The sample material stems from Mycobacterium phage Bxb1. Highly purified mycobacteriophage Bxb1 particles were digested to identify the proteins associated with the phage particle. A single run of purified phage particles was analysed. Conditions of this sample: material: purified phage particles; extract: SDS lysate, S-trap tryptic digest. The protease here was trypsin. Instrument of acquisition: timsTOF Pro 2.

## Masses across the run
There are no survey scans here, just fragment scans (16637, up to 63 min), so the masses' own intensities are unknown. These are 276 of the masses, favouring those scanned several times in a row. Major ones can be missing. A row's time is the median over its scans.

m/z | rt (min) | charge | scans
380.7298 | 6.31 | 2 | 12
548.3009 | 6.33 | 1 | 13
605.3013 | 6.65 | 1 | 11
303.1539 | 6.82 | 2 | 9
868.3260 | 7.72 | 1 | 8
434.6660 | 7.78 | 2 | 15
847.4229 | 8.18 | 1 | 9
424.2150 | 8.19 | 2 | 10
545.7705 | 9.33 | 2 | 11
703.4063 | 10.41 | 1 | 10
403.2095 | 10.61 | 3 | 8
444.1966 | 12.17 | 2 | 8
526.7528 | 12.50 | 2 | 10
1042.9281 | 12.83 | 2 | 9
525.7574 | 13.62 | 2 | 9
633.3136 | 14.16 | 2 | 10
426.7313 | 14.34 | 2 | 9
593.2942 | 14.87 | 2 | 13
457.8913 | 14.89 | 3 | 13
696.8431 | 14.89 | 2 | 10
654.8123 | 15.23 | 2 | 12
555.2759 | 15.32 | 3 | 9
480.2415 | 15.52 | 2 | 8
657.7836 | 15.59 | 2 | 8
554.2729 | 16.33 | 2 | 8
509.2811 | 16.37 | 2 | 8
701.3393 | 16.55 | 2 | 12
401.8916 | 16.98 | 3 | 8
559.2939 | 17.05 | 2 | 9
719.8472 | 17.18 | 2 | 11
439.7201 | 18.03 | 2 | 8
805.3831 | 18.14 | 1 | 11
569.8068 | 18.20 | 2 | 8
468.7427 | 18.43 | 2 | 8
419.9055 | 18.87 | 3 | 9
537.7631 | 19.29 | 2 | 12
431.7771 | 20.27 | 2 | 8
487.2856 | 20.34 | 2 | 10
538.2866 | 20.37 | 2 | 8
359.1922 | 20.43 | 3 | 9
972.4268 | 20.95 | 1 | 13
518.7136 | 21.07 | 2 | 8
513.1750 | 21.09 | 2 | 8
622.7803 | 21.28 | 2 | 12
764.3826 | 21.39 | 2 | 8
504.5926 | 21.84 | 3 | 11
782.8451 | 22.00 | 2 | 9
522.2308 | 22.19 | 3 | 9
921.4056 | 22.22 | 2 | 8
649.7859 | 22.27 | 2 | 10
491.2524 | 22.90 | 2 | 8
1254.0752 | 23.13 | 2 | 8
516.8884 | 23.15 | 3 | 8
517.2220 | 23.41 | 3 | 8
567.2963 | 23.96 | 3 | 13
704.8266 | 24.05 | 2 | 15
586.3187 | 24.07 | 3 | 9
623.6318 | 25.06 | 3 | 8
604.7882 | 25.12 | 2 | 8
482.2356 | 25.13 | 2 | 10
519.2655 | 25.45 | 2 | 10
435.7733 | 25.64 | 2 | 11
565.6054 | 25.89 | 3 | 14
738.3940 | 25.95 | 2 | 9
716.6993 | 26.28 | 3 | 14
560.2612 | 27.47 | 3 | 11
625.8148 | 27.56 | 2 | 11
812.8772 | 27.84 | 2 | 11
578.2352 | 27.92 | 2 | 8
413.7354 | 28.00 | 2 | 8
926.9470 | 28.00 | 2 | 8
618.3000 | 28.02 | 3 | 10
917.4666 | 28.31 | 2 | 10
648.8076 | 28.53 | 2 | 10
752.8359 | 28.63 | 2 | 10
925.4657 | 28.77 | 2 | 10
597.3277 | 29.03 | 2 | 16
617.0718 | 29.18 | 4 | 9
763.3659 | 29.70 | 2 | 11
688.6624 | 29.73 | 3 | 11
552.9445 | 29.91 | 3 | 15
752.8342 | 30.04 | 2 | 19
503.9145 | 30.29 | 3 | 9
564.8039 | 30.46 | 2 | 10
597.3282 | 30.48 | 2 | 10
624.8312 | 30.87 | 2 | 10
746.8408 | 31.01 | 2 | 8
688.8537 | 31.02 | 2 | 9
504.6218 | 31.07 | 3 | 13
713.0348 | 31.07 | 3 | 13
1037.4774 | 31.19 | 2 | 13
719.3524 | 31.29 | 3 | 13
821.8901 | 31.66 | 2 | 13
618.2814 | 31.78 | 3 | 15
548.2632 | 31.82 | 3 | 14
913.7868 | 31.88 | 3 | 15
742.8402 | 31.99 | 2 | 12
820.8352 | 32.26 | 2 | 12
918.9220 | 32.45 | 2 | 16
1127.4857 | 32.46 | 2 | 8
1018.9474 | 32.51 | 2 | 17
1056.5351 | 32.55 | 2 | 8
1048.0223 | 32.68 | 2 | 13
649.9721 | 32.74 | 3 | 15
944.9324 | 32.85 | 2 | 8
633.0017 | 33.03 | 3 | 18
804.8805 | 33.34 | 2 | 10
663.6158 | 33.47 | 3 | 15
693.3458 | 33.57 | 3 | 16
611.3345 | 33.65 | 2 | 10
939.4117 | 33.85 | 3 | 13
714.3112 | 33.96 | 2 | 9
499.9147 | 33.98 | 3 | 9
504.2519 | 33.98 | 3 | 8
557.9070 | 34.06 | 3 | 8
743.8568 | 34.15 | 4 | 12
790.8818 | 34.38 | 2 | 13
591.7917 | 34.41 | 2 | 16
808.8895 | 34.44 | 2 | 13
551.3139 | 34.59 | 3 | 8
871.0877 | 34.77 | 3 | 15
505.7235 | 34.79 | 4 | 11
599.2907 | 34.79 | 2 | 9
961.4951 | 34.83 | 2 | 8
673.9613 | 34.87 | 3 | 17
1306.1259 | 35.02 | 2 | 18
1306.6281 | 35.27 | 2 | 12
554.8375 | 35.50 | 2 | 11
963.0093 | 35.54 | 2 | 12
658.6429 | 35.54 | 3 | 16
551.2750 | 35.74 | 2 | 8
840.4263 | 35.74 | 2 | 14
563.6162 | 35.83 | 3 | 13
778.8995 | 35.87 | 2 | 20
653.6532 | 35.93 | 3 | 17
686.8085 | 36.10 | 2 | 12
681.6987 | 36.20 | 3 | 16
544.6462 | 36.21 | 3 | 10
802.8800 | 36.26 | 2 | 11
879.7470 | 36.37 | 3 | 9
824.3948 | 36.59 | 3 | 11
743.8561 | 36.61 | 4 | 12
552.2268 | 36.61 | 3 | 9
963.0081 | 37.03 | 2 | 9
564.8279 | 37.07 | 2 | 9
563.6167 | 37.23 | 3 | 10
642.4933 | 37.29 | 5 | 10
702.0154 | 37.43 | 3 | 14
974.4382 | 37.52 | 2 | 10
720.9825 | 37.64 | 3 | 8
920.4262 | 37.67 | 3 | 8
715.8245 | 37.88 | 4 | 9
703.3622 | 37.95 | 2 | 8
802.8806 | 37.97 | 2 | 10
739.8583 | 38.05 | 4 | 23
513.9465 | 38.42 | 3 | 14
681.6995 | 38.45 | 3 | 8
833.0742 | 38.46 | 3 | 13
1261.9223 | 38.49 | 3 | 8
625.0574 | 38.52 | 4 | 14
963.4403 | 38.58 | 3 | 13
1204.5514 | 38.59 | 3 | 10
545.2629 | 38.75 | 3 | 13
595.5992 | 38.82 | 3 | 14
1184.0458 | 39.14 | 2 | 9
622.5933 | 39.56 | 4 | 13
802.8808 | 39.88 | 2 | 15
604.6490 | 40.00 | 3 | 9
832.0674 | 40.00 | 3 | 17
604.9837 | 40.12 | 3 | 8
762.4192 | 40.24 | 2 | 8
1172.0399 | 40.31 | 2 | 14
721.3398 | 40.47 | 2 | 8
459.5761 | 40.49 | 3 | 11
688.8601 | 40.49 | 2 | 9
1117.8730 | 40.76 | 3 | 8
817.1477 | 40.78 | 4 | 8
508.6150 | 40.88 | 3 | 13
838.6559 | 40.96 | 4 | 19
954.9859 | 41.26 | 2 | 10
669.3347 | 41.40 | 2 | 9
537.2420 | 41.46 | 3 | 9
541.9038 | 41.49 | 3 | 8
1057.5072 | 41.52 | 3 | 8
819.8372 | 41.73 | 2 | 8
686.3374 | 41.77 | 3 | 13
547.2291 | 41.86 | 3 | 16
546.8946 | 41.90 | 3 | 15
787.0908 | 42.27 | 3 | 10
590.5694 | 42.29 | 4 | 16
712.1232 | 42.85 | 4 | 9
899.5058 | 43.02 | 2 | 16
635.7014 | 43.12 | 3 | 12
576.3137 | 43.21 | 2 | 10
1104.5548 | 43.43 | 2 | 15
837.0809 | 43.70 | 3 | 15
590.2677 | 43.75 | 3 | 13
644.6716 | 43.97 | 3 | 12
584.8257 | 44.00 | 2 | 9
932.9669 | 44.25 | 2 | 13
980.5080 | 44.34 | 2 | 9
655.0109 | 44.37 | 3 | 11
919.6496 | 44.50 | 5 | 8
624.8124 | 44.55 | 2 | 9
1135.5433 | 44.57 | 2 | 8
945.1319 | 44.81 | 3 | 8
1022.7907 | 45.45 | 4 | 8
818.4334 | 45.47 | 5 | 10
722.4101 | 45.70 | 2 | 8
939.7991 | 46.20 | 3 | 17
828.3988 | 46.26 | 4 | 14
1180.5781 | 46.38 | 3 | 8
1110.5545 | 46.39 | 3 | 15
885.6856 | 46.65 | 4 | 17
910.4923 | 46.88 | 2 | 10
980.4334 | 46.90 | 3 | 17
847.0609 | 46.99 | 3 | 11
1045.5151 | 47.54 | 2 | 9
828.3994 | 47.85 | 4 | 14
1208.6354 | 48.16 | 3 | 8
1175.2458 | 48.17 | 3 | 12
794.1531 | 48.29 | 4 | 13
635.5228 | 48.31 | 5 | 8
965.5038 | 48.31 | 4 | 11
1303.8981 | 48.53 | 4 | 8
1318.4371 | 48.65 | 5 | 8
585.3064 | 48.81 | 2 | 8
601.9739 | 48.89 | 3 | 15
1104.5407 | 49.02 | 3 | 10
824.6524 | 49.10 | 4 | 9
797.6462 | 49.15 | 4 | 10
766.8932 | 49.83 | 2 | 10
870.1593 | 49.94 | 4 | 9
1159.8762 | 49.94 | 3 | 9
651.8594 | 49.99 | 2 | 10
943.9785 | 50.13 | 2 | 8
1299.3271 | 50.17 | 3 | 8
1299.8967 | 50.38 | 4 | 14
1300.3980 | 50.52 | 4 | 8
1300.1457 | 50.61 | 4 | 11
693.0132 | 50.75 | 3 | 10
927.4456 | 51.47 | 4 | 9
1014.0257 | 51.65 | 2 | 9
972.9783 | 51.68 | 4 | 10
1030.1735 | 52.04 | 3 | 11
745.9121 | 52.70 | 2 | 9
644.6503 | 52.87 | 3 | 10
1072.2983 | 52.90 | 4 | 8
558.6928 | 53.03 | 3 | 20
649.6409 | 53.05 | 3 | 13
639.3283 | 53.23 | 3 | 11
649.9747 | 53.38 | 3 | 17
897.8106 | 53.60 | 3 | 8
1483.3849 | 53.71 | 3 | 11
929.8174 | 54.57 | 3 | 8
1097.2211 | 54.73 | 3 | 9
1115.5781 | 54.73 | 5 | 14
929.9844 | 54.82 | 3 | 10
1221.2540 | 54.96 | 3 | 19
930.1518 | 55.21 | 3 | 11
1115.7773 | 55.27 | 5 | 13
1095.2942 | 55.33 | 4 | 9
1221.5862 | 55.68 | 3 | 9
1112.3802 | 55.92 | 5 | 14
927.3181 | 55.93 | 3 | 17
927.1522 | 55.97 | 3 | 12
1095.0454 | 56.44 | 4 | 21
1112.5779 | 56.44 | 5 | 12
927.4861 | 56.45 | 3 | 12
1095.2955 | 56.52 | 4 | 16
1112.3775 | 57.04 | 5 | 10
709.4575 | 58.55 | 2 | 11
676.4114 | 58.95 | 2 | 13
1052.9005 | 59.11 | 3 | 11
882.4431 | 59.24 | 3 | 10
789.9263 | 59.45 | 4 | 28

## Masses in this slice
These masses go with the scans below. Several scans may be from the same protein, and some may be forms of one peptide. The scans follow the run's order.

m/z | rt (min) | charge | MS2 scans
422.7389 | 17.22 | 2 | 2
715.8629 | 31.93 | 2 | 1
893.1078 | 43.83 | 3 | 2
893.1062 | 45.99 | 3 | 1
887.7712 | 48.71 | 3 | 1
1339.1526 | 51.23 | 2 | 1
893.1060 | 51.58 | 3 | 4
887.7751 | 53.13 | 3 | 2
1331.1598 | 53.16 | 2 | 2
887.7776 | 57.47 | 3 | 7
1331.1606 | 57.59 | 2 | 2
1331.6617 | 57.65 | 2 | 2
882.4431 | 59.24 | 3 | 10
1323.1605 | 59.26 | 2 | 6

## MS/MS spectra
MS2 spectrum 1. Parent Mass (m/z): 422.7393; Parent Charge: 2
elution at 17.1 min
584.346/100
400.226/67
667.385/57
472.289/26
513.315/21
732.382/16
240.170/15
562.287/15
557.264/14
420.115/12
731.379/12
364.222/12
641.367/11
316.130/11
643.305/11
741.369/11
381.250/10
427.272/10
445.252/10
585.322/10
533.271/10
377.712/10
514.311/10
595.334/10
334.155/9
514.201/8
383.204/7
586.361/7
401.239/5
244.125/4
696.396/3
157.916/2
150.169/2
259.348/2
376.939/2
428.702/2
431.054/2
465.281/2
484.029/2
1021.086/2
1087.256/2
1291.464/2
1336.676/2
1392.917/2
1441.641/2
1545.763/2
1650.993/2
Ions assigned:
400.226  y3 +PQR
584.346  y5 +AI
731.379  y6 +M[+15.9949]
383.204  y3-NH3
667.385  y6-CH4SO
Best candidate: LM[+15.9949]AIPQR (firm)

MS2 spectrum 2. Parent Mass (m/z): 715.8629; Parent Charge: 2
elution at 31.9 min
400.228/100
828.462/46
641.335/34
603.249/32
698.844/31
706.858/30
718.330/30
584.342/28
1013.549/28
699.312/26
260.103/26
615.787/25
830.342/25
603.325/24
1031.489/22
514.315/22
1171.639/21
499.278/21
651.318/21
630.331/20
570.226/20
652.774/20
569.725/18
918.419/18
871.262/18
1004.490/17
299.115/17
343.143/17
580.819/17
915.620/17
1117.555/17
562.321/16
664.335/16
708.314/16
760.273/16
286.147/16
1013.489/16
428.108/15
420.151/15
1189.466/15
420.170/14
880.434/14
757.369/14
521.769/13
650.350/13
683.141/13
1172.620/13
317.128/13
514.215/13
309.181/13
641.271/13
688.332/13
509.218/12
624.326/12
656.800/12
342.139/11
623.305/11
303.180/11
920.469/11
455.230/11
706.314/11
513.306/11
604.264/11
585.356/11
Ions assigned:
303.180  y2 +QR
400.228  y3 +P
513.306  y4 +I
584.342  y5 +A
828.462  y7 +LM
1013.549  y9 +AN
1171.639  y11 +GT
650.350  y12^2 +Q
260.103  b2 +MQ
317.128  b3 +G
603.249  b6 +TAN
918.419  b9 +LMA
1031.489  b10 +I
286.147  y2-NH3
641.335  y12-H2O^2
299.115  b3-H2O
699.312  b7-NH3
830.342  b8-NH3
1013.489  b10-H2O
706.858  p-H2O^2
Best candidate: MQGTANLMAIPQR (firm)

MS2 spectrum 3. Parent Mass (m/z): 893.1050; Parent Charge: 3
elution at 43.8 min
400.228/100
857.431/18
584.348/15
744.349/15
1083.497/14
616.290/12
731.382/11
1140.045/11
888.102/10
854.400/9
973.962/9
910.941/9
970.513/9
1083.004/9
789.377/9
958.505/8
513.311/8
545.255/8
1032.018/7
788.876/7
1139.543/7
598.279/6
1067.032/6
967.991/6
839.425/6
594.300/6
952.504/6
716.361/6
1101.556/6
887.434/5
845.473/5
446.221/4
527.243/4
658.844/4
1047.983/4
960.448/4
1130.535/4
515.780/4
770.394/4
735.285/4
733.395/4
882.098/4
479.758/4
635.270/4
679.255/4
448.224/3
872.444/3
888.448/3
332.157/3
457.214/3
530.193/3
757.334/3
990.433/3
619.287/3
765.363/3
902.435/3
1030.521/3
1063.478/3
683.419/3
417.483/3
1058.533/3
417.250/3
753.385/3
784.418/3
Against scan 1, the neutral mass is about 1832.83 Da heavier. Recurring here: that scan's y3, y5 and y6.
Ions assigned:
400.228  y3 +PQR
513.311  y4 +I
584.348  y5 +A
731.382  y6 +M[+15.9949]
958.505  y8 +NL
479.758  y8^2
788.876  y14^2
854.400  y15^2 +M
910.941  y16^2 +L
1067.032  y19^2 +AQI
545.255  b6
616.290  b7 +A
744.349  b8 +Q
857.431  b9 +I
970.513  b10 +L
1101.556  b11 +M
527.243  b6-H2O
598.279  b7-H2O
839.425  b9-H2O
952.504  b10-H2O
887.434  p-NH3^3
789.377  y14^2 13C
Best candidate: SVTDAAAQILMNM[+15.9949]QGTANLM[+15.9949]AIPQR (good)

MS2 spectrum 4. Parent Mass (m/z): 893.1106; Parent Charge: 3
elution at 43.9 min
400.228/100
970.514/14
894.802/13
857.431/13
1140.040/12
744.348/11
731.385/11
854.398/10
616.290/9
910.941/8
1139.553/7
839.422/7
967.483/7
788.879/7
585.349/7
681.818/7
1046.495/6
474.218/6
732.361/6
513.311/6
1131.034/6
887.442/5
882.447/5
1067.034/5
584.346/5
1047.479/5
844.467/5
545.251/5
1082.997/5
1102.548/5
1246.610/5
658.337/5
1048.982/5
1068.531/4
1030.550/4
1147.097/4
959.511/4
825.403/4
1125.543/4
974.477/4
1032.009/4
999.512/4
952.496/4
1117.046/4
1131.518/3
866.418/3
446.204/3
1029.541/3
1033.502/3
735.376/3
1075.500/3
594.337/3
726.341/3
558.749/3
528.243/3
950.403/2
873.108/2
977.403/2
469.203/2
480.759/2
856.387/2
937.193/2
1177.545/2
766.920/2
The same precursor as scan 3 and at about the same time. Recurring here: that scan's y3, y4, y5, y6, y14^2, y15^2, y16^2 and y19^2.
Ions assigned:
400.228  y3 +PQR
513.311  y4 +I
584.346  y5 +A
731.385  y6 +M[+15.9949]
844.467  y7 +L
1029.541  y9 +AN
658.337  y12^2 +QGT
788.879  y14^2 +NM[+15.9949]
854.398  y15^2 +M
910.941  y16^2 +L
967.483  y17^2 +I
1067.034  y19^2 +AQ
1102.548  y20^2 +A
474.218  b5
545.251  b6 +A
616.290  b7 +A
744.348  b8 +Q
857.431  b9 +I
970.514  b10 +L
726.341  b8-H2O
839.422  b9-H2O
952.496  b10-H2O
446.204  int(ANLM[+15.9949])
Best candidate: SVTDAAAQILMNM[+15.9949]QGTANLM[+15.9949]AIPQR (good); alternatively SVTDAAAQILM[+15.9949]NMQGTANLM[+15.9949]AIPQR (speculative)

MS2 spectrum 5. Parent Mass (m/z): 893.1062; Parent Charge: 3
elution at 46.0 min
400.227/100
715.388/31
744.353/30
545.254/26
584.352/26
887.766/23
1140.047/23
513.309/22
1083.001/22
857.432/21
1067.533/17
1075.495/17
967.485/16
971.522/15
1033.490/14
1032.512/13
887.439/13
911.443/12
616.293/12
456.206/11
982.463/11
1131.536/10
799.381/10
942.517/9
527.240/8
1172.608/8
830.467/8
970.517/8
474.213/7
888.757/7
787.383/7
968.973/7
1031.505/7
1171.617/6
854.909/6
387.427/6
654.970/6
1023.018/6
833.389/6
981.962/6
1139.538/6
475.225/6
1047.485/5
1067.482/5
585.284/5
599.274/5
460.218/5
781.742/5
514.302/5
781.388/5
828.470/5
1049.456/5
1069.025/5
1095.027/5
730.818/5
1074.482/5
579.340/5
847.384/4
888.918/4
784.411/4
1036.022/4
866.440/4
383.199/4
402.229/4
Same precursor as scan 3, but 2 min later. A modification may sit on another residue here, which would move the fragments between the two sites. Recurring here: scan 3's b6, b7, b8, b9, b10, y3, y4 and y5.
Ions assigned:
400.227  y3 +PQR
513.309  y4 +I
584.352  y5 +A
715.388  y6 +M
828.470  y7 +L
942.517  y8 +N
1171.617  y11 +GTA
967.485  y17^2
1031.505  y18^2 +Q
474.213  b5
545.254  b6 +A
616.293  b7 +A
744.353  b8 +Q
857.432  b9 +I
970.517  b10 +L
383.199  y3-NH3
456.206  b5-H2O
527.240  b6-H2O
887.439  p-NH3^3
887.766  p-NH3^3 13C
Best candidate: SVTDAAAQILM[+15.9949]NM[+15.9949]QGTANLMAIPQR (firm)

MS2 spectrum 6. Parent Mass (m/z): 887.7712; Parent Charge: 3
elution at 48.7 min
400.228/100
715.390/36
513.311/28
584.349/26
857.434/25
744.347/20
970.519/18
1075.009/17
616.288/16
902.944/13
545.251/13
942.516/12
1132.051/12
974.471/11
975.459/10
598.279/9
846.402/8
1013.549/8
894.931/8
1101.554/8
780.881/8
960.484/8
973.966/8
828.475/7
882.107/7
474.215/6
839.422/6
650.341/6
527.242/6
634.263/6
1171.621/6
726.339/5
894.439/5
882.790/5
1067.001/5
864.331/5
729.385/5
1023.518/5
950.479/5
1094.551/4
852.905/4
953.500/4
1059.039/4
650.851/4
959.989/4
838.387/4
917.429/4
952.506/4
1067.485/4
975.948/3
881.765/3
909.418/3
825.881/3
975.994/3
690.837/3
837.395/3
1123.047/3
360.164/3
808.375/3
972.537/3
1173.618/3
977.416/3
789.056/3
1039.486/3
Against scan 3, this peptide measures about 16.00 Da lighter. Recurring here: that scan's b7, b8, b9, b10, b11, y3, y4 and y5. Moved by the same mass, divided by the ion's charge: that scan's y6 to 715.390, y8 to 942.516, y14^2 to 780.881, y15^2 to 846.402, y16^2 to 902.944.
Ions assigned:
400.228  y3 +PQR
513.311  y4 +I
584.349  y5 +A
715.390  y6 +M
828.475  y7 +L
942.516  y8 +N
1013.549  y9 +A
1171.621  y11 +GT
650.341  y12^2 +Q
780.881  y14^2 +NM[+15.9949]
846.402  y15^2 +M
902.944  y16^2 +L
1023.518  y18^2 +QI
1059.039  y19^2 +A
1094.551  y20^2 +A
474.215  b5
545.251  b6 +A
616.288  b7 +A
744.347  b8 +Q
857.434  b9 +I
970.519  b10 +L
1101.554  b11 +M
837.395  y15-H2O^2
894.439  y16-NH3^2
950.479  y17-H2O^2
527.242  b6-H2O
598.279  b7-H2O
726.339  b8-H2O
839.422  b9-H2O
952.506  b10-H2O
953.500  b10-NH3
881.765  p-H2O^3
882.107  p-NH3^3
Best candidate: SVTDAAAQILMNM[+15.9949]QGTANLMAIPQR (good)

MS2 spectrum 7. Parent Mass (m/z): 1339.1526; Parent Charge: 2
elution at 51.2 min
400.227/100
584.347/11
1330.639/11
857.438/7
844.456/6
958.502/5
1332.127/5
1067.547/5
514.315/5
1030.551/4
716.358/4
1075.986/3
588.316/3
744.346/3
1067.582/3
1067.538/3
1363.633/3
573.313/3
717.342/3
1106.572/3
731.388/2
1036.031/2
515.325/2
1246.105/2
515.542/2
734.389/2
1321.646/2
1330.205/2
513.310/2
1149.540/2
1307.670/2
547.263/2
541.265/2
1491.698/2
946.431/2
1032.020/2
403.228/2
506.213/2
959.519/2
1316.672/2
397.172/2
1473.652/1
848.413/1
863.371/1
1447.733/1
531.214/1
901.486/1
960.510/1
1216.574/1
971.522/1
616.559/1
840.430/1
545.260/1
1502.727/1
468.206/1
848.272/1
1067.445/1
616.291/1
Ions assigned:
400.227  y3 +PQR
513.310  y4 +I
584.347  y5 +A
731.388  y6 +M[+15.9949]
844.456  y7 +L
958.502  y8 +N
1246.105  y23^2
545.260  b6
616.291  b7 +A
744.346  b8 +Q
857.438  b9 +I
1473.652  b14-NH3
1330.639  p-NH3^2
Best candidate: SVTDAAAQILM[+15.9949]NMQGTANLM[+15.9949]AIPQR (tentative); alternatively SVTDAAAQILMNM[+15.9949]QGTANLM[+15.9949]AIPQR (tentative)

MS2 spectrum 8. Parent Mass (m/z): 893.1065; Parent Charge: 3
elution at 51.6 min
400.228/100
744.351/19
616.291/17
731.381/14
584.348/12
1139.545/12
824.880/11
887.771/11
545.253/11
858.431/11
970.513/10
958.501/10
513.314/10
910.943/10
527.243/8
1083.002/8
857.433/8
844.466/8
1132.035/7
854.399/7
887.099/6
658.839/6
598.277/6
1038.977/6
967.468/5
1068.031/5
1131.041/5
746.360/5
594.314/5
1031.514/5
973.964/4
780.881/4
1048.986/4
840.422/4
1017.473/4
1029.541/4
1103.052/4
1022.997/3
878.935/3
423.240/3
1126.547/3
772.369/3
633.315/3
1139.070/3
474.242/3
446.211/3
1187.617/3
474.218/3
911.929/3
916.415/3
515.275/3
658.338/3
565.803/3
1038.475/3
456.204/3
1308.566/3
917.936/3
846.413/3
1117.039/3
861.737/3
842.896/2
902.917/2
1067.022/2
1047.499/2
The same precursor as scan 5, but 6 min later. A modification may sit on another residue here, which would move the fragments between the two sites. Recurring here: that scan's b8, b9, b10, y3, y4, y5, y17^2 and y18^2.
Ions assigned:
400.228  y3 +PQR
513.314  y4 +I
584.348  y5 +A
731.381  y6 +M[+15.9949]
844.466  y7 +L
958.501  y8 +N
1029.541  y9 +A
515.275  y9^2
565.803  y10^2 +T
1187.617  y11 +G
594.314  y11^2
658.338  y12^2 +Q
780.881  y14^2 +NM
854.399  y15^2 +M[+15.9949]
910.943  y16^2 +L
967.468  y17^2 +I
1031.514  y18^2 +Q
1067.022  y19^2 +A
474.218  b5
545.253  b6 +A
616.291  b7 +A
744.351  b8 +Q
857.433  b9 +I
970.513  b10 +L
772.369  y14-NH3^2
878.935  y16-CH4SO^2
1022.997  y18-NH3^2
456.204  b5-H2O
527.243  b6-H2O
598.277  b7-H2O
887.099  p-H2O^3
Best candidate: SVTDAAAQILM[+15.9949]NMQGTANLM[+15.9949]AIPQR (good); alternatively SVTDAAAQILMNM[+15.9949]QGTANLM[+15.9949]AIPQR (speculative)

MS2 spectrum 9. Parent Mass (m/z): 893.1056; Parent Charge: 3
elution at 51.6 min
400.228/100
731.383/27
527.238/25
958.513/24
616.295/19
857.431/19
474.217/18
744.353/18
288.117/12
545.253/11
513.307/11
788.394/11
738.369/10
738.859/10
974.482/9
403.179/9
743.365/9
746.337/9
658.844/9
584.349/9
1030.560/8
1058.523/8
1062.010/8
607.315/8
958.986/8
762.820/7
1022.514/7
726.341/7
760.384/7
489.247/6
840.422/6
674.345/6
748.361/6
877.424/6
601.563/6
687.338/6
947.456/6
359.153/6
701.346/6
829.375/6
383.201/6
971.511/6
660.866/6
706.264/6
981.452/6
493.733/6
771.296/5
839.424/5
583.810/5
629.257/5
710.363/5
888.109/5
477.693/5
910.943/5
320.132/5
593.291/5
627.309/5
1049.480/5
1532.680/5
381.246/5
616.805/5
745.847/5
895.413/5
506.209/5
Ions assigned:
400.228  y3 +PQR
513.307  y4 +I
584.349  y5 +A
731.383  y6 +M[+15.9949]
958.513  y8 +NL
910.943  y16^2
403.179  b4
474.217  b5 +A
545.253  b6 +A
616.295  b7 +A
744.353  b8 +Q
857.431  b9 +I
383.201  y3-NH3
1022.514  y18-H2O^2
1058.523  y19-NH3^2
527.238  b6-H2O
726.341  b8-H2O
839.424  b9-H2O
288.117  int(TDA)
359.153  int(TDAA)
506.209  int(LM[+15.9949]NM)
Best candidate: SVTDAAAQILM[+15.9949]NMQGTANLM[+15.9949]AIPQR (tentative); alternatively SVTDAAAQILMNM[+15.9949]QGTANLM[+15.9949]AIPQR (tentative)

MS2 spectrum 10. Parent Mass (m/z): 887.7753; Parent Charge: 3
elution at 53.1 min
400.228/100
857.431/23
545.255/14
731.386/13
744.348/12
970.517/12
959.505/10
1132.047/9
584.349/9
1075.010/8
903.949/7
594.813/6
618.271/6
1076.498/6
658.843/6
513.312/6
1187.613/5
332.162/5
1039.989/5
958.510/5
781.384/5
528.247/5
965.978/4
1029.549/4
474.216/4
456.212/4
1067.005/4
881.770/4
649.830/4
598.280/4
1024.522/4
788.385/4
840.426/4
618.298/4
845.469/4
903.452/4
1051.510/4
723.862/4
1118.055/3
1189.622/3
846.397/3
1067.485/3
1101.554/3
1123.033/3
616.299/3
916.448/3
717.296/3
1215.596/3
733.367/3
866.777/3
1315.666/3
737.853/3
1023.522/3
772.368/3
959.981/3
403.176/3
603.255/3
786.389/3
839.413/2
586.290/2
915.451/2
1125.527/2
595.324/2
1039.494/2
The same precursor as scan 6, but 4 min later. A modification may sit on another residue here, which would move the fragments between the two sites. The peaks in common include that scan's b9, b10, b11, y3, y4, y5, y15^2 and y18^2.
Ions assigned:
400.228  y3 +PQR
513.312  y4 +I
584.349  y5 +A
731.386  y6 +M[+15.9949]
958.510  y8 +NL
1029.549  y9 +A
1187.613  y11 +GT
1315.666  y12 +Q
723.862  y13^2 +M
846.397  y15^2 +MN
1023.522  y18^2 +QIL
403.176  b4
474.216  b5 +A
545.255  b6 +A
616.299  b7 +A
744.348  b8 +Q
857.431  b9 +I
970.517  b10 +L
1101.554  b11 +M
1215.596  b12 +N
649.830  y12-NH3^2
772.368  y14-NH3^2
456.212  b5-H2O
598.280  b7-H2O
839.413  b9-H2O
881.770  p-H2O^3
332.162  int(LM[+15.9949]A)
Best candidate: SVTDAAAQILMNMQGTANLM[+15.9949]AIPQR (firm)

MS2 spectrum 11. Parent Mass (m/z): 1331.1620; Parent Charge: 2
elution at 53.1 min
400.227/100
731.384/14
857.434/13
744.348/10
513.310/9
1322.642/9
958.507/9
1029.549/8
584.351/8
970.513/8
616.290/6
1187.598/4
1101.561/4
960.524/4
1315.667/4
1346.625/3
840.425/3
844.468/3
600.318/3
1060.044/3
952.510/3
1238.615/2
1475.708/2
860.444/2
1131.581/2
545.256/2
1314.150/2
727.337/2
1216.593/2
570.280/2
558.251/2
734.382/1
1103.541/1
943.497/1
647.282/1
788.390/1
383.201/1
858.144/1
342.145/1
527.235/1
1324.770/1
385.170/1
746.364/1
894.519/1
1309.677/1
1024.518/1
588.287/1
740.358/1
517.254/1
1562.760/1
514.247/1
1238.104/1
Same neutral mass as scan 10, in a different charge state and at about the same time. The peaks in common include scan 10's y3, y4, y5, y6, y8, y9, y11 and y12.
Ions assigned:
400.227  y3 +PQR
513.310  y4 +I
584.351  y5 +A
731.384  y6 +M[+15.9949]
844.468  y7 +L
958.507  y8 +N
1029.549  y9 +A
1187.598  y11 +GT
1315.667  y12 +Q
1238.104  y23^2
545.256  b6
616.290  b7 +A
744.348  b8 +Q
857.434  b9 +I
970.513  b10 +L
1101.561  b11 +M
1346.625  b13 +NM
383.201  y3-NH3
385.170  b4-H2O
527.235  b6-H2O
952.510  b10-H2O
1322.642  p-NH3^2
1238.615  y23^2 13C
Best candidate: SVTDAAAQILMNMQGTANLM[+15.9949]AIPQR (firm)

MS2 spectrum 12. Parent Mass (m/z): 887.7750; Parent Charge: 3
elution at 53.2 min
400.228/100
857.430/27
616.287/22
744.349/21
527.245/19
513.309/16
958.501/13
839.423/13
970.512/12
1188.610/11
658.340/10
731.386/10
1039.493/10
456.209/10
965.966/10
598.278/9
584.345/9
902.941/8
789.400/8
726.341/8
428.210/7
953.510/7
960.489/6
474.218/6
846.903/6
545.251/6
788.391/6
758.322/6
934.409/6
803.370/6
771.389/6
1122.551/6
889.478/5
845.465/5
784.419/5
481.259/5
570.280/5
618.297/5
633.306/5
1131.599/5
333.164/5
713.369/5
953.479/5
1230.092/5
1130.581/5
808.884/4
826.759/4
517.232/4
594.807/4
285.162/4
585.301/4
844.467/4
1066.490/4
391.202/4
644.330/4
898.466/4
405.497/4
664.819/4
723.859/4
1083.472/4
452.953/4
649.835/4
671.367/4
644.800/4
The same precursor as scan 10 and at about the same time. Recurring here: scan 10's b9, b10, y3, y4, y5, y6, y8 and y13^2.
Ions assigned:
400.228  y3 +PQR
513.309  y4 +I
584.345  y5 +A
731.386  y6 +M[+15.9949]
844.467  y7 +L
958.501  y8 +N
1130.581  y10 +TA
658.340  y12^2 +QG
723.859  y13^2 +M
902.941  y16^2 +LMN
474.218  b5
545.251  b6 +A
616.287  b7 +A
744.349  b8 +Q
857.430  b9 +I
970.512  b10 +L
585.301  y11-H2O^2
649.835  y12-NH3^2
456.209  b5-H2O
527.245  b6-H2O
598.278  b7-H2O
726.341  b8-H2O
839.423  b9-H2O
953.479  b10-NH3
Best candidate: SVTDAAAQILMNMQGTANLM[+15.9949]AIPQR (firm)

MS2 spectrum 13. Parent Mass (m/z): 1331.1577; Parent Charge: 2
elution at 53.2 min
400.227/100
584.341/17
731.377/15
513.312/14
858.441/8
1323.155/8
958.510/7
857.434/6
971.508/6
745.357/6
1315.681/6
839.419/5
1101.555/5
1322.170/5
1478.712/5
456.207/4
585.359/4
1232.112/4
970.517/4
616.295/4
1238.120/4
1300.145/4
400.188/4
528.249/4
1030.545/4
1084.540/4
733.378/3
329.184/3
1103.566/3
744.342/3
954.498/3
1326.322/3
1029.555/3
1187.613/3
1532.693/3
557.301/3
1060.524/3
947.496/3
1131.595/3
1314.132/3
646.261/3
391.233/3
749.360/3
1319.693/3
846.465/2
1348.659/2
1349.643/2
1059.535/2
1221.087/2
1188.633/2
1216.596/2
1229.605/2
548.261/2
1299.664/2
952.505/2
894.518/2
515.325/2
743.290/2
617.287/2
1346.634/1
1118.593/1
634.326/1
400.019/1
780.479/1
Same neutral mass as scan 12, in a different charge state and at about the same time. Shared peaks include that scan's b8, b9, b10, y3, y4, y5, y6 and y8.
Ions assigned:
400.227  y3 +PQR
513.312  y4 +I
584.341  y5 +A
731.377  y6 +M[+15.9949]
958.510  y8 +NL
1029.555  y9 +A
1187.613  y11 +GT
1315.681  y12 +Q
1238.120  y23^2
616.295  b7
744.342  b8 +Q
857.434  b9 +I
970.517  b10 +L
1101.555  b11 +M
1346.634  b13 +NM
894.518  y8-CH4SO
1229.605  y23-NH3^2
456.207  b5-H2O
839.419  b9-H2O
952.505  b10-H2O
1084.540  b11-NH3
1322.170  p-H2O^2
Best candidate: SVTDAAAQILMNMQGTANLM[+15.9949]AIPQR (firm)

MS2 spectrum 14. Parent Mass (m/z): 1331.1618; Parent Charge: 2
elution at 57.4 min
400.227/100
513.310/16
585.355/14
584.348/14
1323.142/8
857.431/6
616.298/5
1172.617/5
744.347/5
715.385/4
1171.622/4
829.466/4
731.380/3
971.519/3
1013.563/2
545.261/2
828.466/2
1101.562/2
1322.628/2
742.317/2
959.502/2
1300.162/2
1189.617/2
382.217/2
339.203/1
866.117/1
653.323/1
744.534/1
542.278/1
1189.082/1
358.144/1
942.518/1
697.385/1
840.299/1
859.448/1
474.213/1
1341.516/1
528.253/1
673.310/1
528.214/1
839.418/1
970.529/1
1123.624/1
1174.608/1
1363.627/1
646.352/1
Same precursor as scan 11, but 4 min later. A modification may sit on another residue here, which would move the fragments between the two sites. Recurring here: that scan's b7, b8, b9, b10, b11, y3, y4 and y5.
Ions assigned:
400.227  y3 +PQR
513.310  y4 +I
584.348  y5 +A
715.385  y6 +M
828.466  y7 +L
942.518  y8 +N
1013.563  y9 +A
1171.622  y11 +GT
959.502  y17^2
474.213  b5
545.261  b6 +A
616.298  b7 +A
744.347  b8 +Q
857.431  b9 +I
970.529  b10 +L
1101.562  b11 +M
382.217  y3-H2O
839.418  b9-H2O
1322.628  p-NH3^2
339.203  int(IPQ)
1172.617  y11 13C
Best candidate: SVTDAAAQILMNM[+15.9949]QGTANLMAIPQR (fair); alternatively SVTDAAAQILM[+15.9949]NMQGTANLMAIPQR (speculative)

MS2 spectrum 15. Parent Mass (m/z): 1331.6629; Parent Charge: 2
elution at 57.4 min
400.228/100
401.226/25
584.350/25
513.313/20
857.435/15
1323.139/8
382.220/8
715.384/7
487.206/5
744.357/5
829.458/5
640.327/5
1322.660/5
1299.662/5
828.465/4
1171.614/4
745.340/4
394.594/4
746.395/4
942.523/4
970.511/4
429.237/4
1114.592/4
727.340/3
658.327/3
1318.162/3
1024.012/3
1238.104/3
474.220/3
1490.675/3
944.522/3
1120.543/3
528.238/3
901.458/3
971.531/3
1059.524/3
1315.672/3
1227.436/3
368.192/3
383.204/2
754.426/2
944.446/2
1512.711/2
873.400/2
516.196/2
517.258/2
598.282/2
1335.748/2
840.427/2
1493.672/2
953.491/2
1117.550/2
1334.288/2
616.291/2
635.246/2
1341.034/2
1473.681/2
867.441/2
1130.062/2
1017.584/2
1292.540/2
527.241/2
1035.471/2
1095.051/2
Ions assigned:
400.228  y3 +PQR
513.313  y4 +I
584.350  y5 +A
715.384  y6 +M
828.465  y7 +L
942.523  y8 +N
1114.592  y10 +TA
1171.614  y11 +G
1299.662  y12 +Q
1130.062  y21^2
1238.104  y23^2 +TD
474.220  b5
616.291  b7 +AA
744.357  b8 +Q
857.435  b9 +I
970.511  b10 +L
1117.550  b11 +M[+15.9949]
1490.675  b14 +NMQ
382.220  y3-H2O
383.204  y3-NH3
527.241  b6-H2O
598.282  b7-H2O
727.340  b8-NH3
840.427  b9-NH3
953.491  b10-NH3
1473.681  b14-NH3
1322.660  p-NH3^2
Best candidate: SVTDAAAQILM[+15.9949]NMQGTANLMAIPQR via the M+1 peak (good); alternatively SVTDAAAQILMNM[+15.9949]QGTANLMAIPQR via the M+1 peak (speculative)

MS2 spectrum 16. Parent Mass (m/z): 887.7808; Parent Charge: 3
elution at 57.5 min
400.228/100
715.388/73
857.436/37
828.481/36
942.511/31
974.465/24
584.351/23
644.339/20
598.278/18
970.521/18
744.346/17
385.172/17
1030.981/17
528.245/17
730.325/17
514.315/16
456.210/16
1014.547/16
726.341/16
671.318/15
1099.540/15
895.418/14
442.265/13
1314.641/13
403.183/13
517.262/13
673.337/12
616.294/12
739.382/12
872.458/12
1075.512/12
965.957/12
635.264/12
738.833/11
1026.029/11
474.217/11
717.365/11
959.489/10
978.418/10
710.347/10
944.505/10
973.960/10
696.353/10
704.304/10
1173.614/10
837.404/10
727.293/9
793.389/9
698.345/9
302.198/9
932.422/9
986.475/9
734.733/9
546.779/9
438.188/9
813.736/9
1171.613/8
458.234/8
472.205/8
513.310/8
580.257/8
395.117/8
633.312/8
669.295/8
Ions assigned:
400.228  y3 +PQR
513.310  y4 +I
584.351  y5 +A
715.388  y6 +M
828.481  y7 +L
942.511  y8 +N
1171.613  y11 +GTA
959.489  y17^2
403.183  b4
474.217  b5 +A
616.294  b7 +AA
744.346  b8 +Q
857.436  b9 +I
970.521  b10 +L
837.404  y15-H2O^2
385.172  b4-H2O
456.210  b5-H2O
598.278  b7-H2O
726.341  b8-H2O
Best candidate: SVTDAAAQILMNM[+15.9949]QGTANLMAIPQR (tentative); alternatively SVTDAAAQILM[+15.9949]NMQGTANLMAIPQR (tentative)

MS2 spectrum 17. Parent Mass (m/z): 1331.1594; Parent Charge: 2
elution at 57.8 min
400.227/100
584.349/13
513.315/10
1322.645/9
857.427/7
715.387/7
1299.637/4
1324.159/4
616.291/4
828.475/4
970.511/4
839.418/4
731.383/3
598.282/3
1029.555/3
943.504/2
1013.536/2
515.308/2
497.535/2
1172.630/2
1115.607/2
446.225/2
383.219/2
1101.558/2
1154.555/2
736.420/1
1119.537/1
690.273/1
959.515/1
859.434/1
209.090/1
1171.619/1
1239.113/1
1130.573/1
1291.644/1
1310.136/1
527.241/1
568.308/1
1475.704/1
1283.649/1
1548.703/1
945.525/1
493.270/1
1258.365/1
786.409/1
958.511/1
Same neutral mass as scan 10, in a different charge state, but 5 min later. A modification may sit on another residue here, which would move the fragments between the two sites. Recurring here: scan 10's b7, b9, b10, b11, y3, y4 and y5.
Ions assigned:
400.227  y3 +PQR
513.315  y4 +I
584.349  y5 +A
715.387  y6 +M
828.475  y7 +L
1013.536  y9 +AN
1171.619  y11 +GT
616.291  b7
857.427  b9 +QI
970.511  b10 +L
1101.558  b11 +M
527.241  b6-H2O
598.282  b7-H2O
839.418  b9-H2O
1322.645  p-NH3^2
Best candidate: SVTDAAAQILMNM[+15.9949]QGTANLMAIPQR (fair); alternatively SVTDAAAQILM[+15.9949]NMQGTANLMAIPQR (speculative)

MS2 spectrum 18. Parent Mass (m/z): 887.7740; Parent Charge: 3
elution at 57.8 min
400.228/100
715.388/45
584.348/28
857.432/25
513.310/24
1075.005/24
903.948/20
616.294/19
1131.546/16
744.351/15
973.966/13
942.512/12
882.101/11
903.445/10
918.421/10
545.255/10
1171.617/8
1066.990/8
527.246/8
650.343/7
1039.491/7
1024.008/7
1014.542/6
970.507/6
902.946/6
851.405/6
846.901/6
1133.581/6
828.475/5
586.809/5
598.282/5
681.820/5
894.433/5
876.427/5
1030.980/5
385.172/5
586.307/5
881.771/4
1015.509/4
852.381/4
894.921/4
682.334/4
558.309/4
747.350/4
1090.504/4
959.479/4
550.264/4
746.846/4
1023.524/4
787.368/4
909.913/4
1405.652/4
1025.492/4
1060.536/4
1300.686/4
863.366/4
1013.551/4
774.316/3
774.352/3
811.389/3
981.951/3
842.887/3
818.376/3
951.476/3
Same neutral mass as scan 13, in a different charge state, but 5 min later. A modification may sit on another residue here, which would move the fragments between the two sites. The peaks in common include scan 13's b7, b8, b9, b10, y3, y4 and y5.
Ions assigned:
400.228  y3 +PQR
513.310  y4 +I
584.348  y5 +A
715.388  y6 +M
828.475  y7 +L
942.512  y8 +N
1013.551  y9 +A
1171.617  y11 +GT
586.307  y11^2
650.343  y12^2 +Q
902.946  y16^2
959.479  y17^2 +I
1023.524  y18^2 +Q
545.255  b6
616.294  b7 +A
744.351  b8 +Q
857.432  b9 +I
970.507  b10 +L
894.433  y16-NH3^2
385.172  b4-H2O
527.246  b6-H2O
598.282  b7-H2O
881.771  p-H2O^3
882.101  p-NH3^3
586.809  y11^2 13C
903.445  y16^2 13C
903.948  y16^2 13C2
Best candidate: SVTDAAAQILMNM[+15.9949]QGTANLMAIPQR (tentative); alternatively SVTDAAAQILM[+15.9949]NMQGTANLMAIPQR (tentative)

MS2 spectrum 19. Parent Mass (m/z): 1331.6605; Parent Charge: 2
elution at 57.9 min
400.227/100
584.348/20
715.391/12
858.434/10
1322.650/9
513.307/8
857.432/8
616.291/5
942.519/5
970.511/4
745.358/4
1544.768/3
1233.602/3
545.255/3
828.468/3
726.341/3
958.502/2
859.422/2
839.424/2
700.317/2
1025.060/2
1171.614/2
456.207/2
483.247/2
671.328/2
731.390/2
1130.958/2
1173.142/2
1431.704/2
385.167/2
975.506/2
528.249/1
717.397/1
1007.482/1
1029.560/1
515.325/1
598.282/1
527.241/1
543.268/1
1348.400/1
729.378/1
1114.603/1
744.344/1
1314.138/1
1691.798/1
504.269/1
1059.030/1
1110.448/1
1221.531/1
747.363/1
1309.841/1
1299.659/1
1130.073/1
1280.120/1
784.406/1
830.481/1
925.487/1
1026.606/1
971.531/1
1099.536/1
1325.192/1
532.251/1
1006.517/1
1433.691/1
Ions assigned:
400.227  y3 +PQR
513.307  y4 +I
584.348  y5 +A
715.391  y6 +M
828.468  y7 +L
942.519  y8 +N
1114.603  y10 +TA
1171.614  y11 +G
1299.659  y12 +Q
1544.768  y14 +NM
1691.798  y15 +M[+15.9949]
1059.030  y19^2
1130.073  y21^2 +AA
545.255  b6
616.291  b7 +A
744.344  b8 +Q
857.432  b9 +I
970.511  b10 +L
925.487  y8-NH3
385.167  b4-H2O
456.207  b5-H2O
527.241  b6-H2O
598.282  b7-H2O
726.341  b8-H2O
839.424  b9-H2O
1099.536  b11-H2O
1322.650  p-NH3^2
528.249  b6-H2O 13C
858.434  b9 13C
Best candidate: SVTDAAAQILM[+15.9949]NMQGTANLMAIPQR via the M+1 peak (good)

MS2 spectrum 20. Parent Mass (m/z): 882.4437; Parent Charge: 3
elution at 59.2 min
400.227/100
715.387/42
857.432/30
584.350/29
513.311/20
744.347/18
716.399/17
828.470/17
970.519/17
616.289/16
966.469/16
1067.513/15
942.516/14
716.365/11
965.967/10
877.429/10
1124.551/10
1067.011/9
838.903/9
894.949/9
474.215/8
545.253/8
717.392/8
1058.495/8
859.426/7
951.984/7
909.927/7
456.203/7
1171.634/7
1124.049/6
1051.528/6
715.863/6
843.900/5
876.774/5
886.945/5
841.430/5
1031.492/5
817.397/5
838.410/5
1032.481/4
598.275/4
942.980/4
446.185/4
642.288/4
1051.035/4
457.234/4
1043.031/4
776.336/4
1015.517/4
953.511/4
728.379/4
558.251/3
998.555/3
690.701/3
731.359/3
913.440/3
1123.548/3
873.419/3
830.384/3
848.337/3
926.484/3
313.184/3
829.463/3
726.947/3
Relative to scan 6, the neutral mass is about 15.98 Da lighter. Shared peaks include that scan's b10, y3, y4, y5, y6, y7, y8 and y11. Moved by the same mass, divided by the ion's charge: that scan's y15^2 to 838.410, y16^2 to 894.949, y18^2 to 1015.517, y19^2 to 1051.035.
Ions assigned:
400.227  y3 +PQR
513.311  y4 +I
584.350  y5 +A
715.387  y6 +M
828.470  y7 +L
942.516  y8 +N
1171.634  y11 +GTA
715.863  y13^2 +MQ
838.410  y15^2 +MN
894.949  y16^2 +L
1015.517  y18^2 +QI
1051.035  y19^2 +A
474.215  b5
545.253  b6 +A
616.289  b7 +A
744.347  b8 +Q
857.432  b9 +I
970.519  b10 +L
942.980  y17-NH3^2
456.203  b5-H2O
598.275  b7-H2O
876.774  p-NH3^3
313.184  int(AQI)
1051.528  y19^2 13C
Best candidate: SVTDAAAQILMNMQGTANLMAIPQR (firm)

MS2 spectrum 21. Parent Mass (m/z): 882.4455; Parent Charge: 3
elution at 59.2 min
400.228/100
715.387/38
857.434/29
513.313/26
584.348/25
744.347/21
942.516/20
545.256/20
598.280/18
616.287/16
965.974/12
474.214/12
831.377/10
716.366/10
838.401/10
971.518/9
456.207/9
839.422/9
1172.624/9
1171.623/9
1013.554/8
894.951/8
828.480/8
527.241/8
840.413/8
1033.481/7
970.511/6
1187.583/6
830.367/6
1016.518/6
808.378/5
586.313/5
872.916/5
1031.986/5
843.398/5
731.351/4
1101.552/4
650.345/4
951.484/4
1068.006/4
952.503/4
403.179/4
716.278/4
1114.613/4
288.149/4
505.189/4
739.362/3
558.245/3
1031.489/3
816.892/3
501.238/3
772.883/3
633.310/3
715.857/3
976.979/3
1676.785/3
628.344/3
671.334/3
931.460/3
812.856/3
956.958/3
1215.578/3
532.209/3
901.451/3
The same precursor as scan 20 and at about the same time. The peaks in common include scan 20's y5, y6, y7, y8, y11, y13^2, y15^2 and y16^2.
Ions assigned:
400.228  y3 +PQR
513.313  y4 +I
584.348  y5 +A
715.387  y6 +M
828.480  y7 +L
942.516  y8 +N
1013.554  y9 +A
1114.613  y10 +T
1171.623  y11 +G
586.313  y11^2
650.345  y12^2 +Q
715.857  y13^2 +M
772.883  y14^2 +N
838.401  y15^2 +M
894.951  y16^2 +L
951.484  y17^2 +I
288.149  b3 +SVT
403.179  b4 +D
474.214  b5 +A
545.256  b6 +A
616.287  b7 +A
744.347  b8 +Q
857.434  b9 +I
970.511  b10 +L
1101.552  b11 +M
1215.578  b12 +N
456.207  b5-H2O
527.241  b6-H2O
598.280  b7-H2O
839.422  b9-H2O
840.413  b9-NH3
952.503  b10-H2O
505.189  int(MNMQ)
1172.624  y11 13C
Best candidate: SVTDAAAQILMNMQGTANLMAIPQR (firm)

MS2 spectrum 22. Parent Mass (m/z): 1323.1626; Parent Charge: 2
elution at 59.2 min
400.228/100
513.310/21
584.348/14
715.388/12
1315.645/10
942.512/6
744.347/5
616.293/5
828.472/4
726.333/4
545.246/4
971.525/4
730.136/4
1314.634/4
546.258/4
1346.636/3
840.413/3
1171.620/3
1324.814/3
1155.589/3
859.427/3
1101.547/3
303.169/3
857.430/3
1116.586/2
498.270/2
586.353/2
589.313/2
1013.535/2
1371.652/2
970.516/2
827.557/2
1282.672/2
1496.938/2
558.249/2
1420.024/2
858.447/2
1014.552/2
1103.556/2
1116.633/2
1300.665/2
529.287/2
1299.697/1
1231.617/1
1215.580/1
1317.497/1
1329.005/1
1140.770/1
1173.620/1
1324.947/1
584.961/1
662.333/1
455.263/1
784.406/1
The same neutral mass as scan 20, at another charge and at about the same time. The peaks in common include that scan's b10, y3, y4, y5, y6, y7, y8 and y11.
Ions assigned:
400.228  y3 +PQR
513.310  y4 +I
584.348  y5 +A
715.388  y6 +M
828.472  y7 +L
942.512  y8 +N
1171.620  y11 +GTA
616.293  b7
744.347  b8 +Q
857.430  b9 +I
970.516  b10 +L
1101.547  b11 +M
1346.636  b13 +NM
726.333  b8-H2O
840.413  b9-NH3
1314.634  p-NH3^2
Best candidate: SVTDAAAQILMNMQGTANLMAIPQR (firm)

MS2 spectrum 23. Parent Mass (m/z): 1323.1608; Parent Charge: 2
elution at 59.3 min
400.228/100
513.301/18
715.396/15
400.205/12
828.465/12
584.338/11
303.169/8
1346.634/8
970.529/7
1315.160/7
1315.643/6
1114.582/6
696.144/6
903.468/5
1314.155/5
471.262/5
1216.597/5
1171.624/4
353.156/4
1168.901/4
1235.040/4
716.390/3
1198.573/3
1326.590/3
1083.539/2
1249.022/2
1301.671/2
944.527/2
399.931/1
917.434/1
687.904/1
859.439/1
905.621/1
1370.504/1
Same neutral mass as scan 20, at another charge and at about the same time. Shared peaks include that scan's b10, y3, y6, y7 and y11.
Ions assigned:
400.228  y3 +PQR
715.396  y6 +MAI
828.465  y7 +L
1114.582  y10 +TAN
1171.624  y11 +G
970.529  b10
1346.634  b13 +MNM
1083.539  b11-H2O
1198.573  b12-NH3
1314.155  p-H2O^2
Best candidate: SVTDAAAQILMNMQGTANLMAIPQR (good)

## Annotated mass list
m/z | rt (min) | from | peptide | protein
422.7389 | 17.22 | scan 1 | LM[+15.9949]AIPQR | Portal protein (Q9B0B0)
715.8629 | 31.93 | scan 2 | MQGTANLMAIPQR | Portal protein (Q9B0B0)
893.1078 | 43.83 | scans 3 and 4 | SVTDAAAQILMNM[+15.9949]QGTANLM[+15.9949]AIPQR | Portal protein (Q9B0B0)
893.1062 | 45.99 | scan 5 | SVTDAAAQILM[+15.9949]NM[+15.9949]QGTANLMAIPQR | Portal protein (Q9B0B0)
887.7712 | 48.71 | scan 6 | SVTDAAAQILMNM[+15.9949]QGTANLMAIPQR | Portal protein (Q9B0B0)
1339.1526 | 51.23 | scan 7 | SVTDAAAQILM[+15.9949]NMQGTANLM[+15.9949]AIPQR (site uncertain) | Portal protein (Q9B0B0)
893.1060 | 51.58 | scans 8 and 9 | SVTDAAAQILM[+15.9949]NMQGTANLM[+15.9949]AIPQR (site uncertain) | Portal protein (Q9B0B0)
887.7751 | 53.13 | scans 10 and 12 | SVTDAAAQILMNMQGTANLM[+15.9949]AIPQR | Portal protein (Q9B0B0)
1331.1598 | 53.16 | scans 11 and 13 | SVTDAAAQILMNMQGTANLM[+15.9949]AIPQR | Portal protein (Q9B0B0)
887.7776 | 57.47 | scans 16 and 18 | SVTDAAAQILMNM[+15.9949]QGTANLMAIPQR (site uncertain) | Portal protein (Q9B0B0)
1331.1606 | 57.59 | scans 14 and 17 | SVTDAAAQILMNM[+15.9949]QGTANLMAIPQR (site uncertain) | Portal protein (Q9B0B0)
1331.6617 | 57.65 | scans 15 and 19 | SVTDAAAQILM[+15.9949]NMQGTANLMAIPQR via the M+1 peak | Portal protein (Q9B0B0)
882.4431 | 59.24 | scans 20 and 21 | SVTDAAAQILMNMQGTANLMAIPQR | Portal protein (Q9B0B0)
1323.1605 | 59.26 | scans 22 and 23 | SVTDAAAQILMNMQGTANLMAIPQR | Portal protein (Q9B0B0)

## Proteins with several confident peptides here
- Scans 1, 2, 3, 4, 5, 6, 7, 8, 9, 10, 11, 12, 13, 14, 15, 16, 17, 18, 19, 20, 21, 22 and 23: 3 peptides of Portal protein (11, Q9B0B0). These scans cover residues 241-265 of its 488 residues.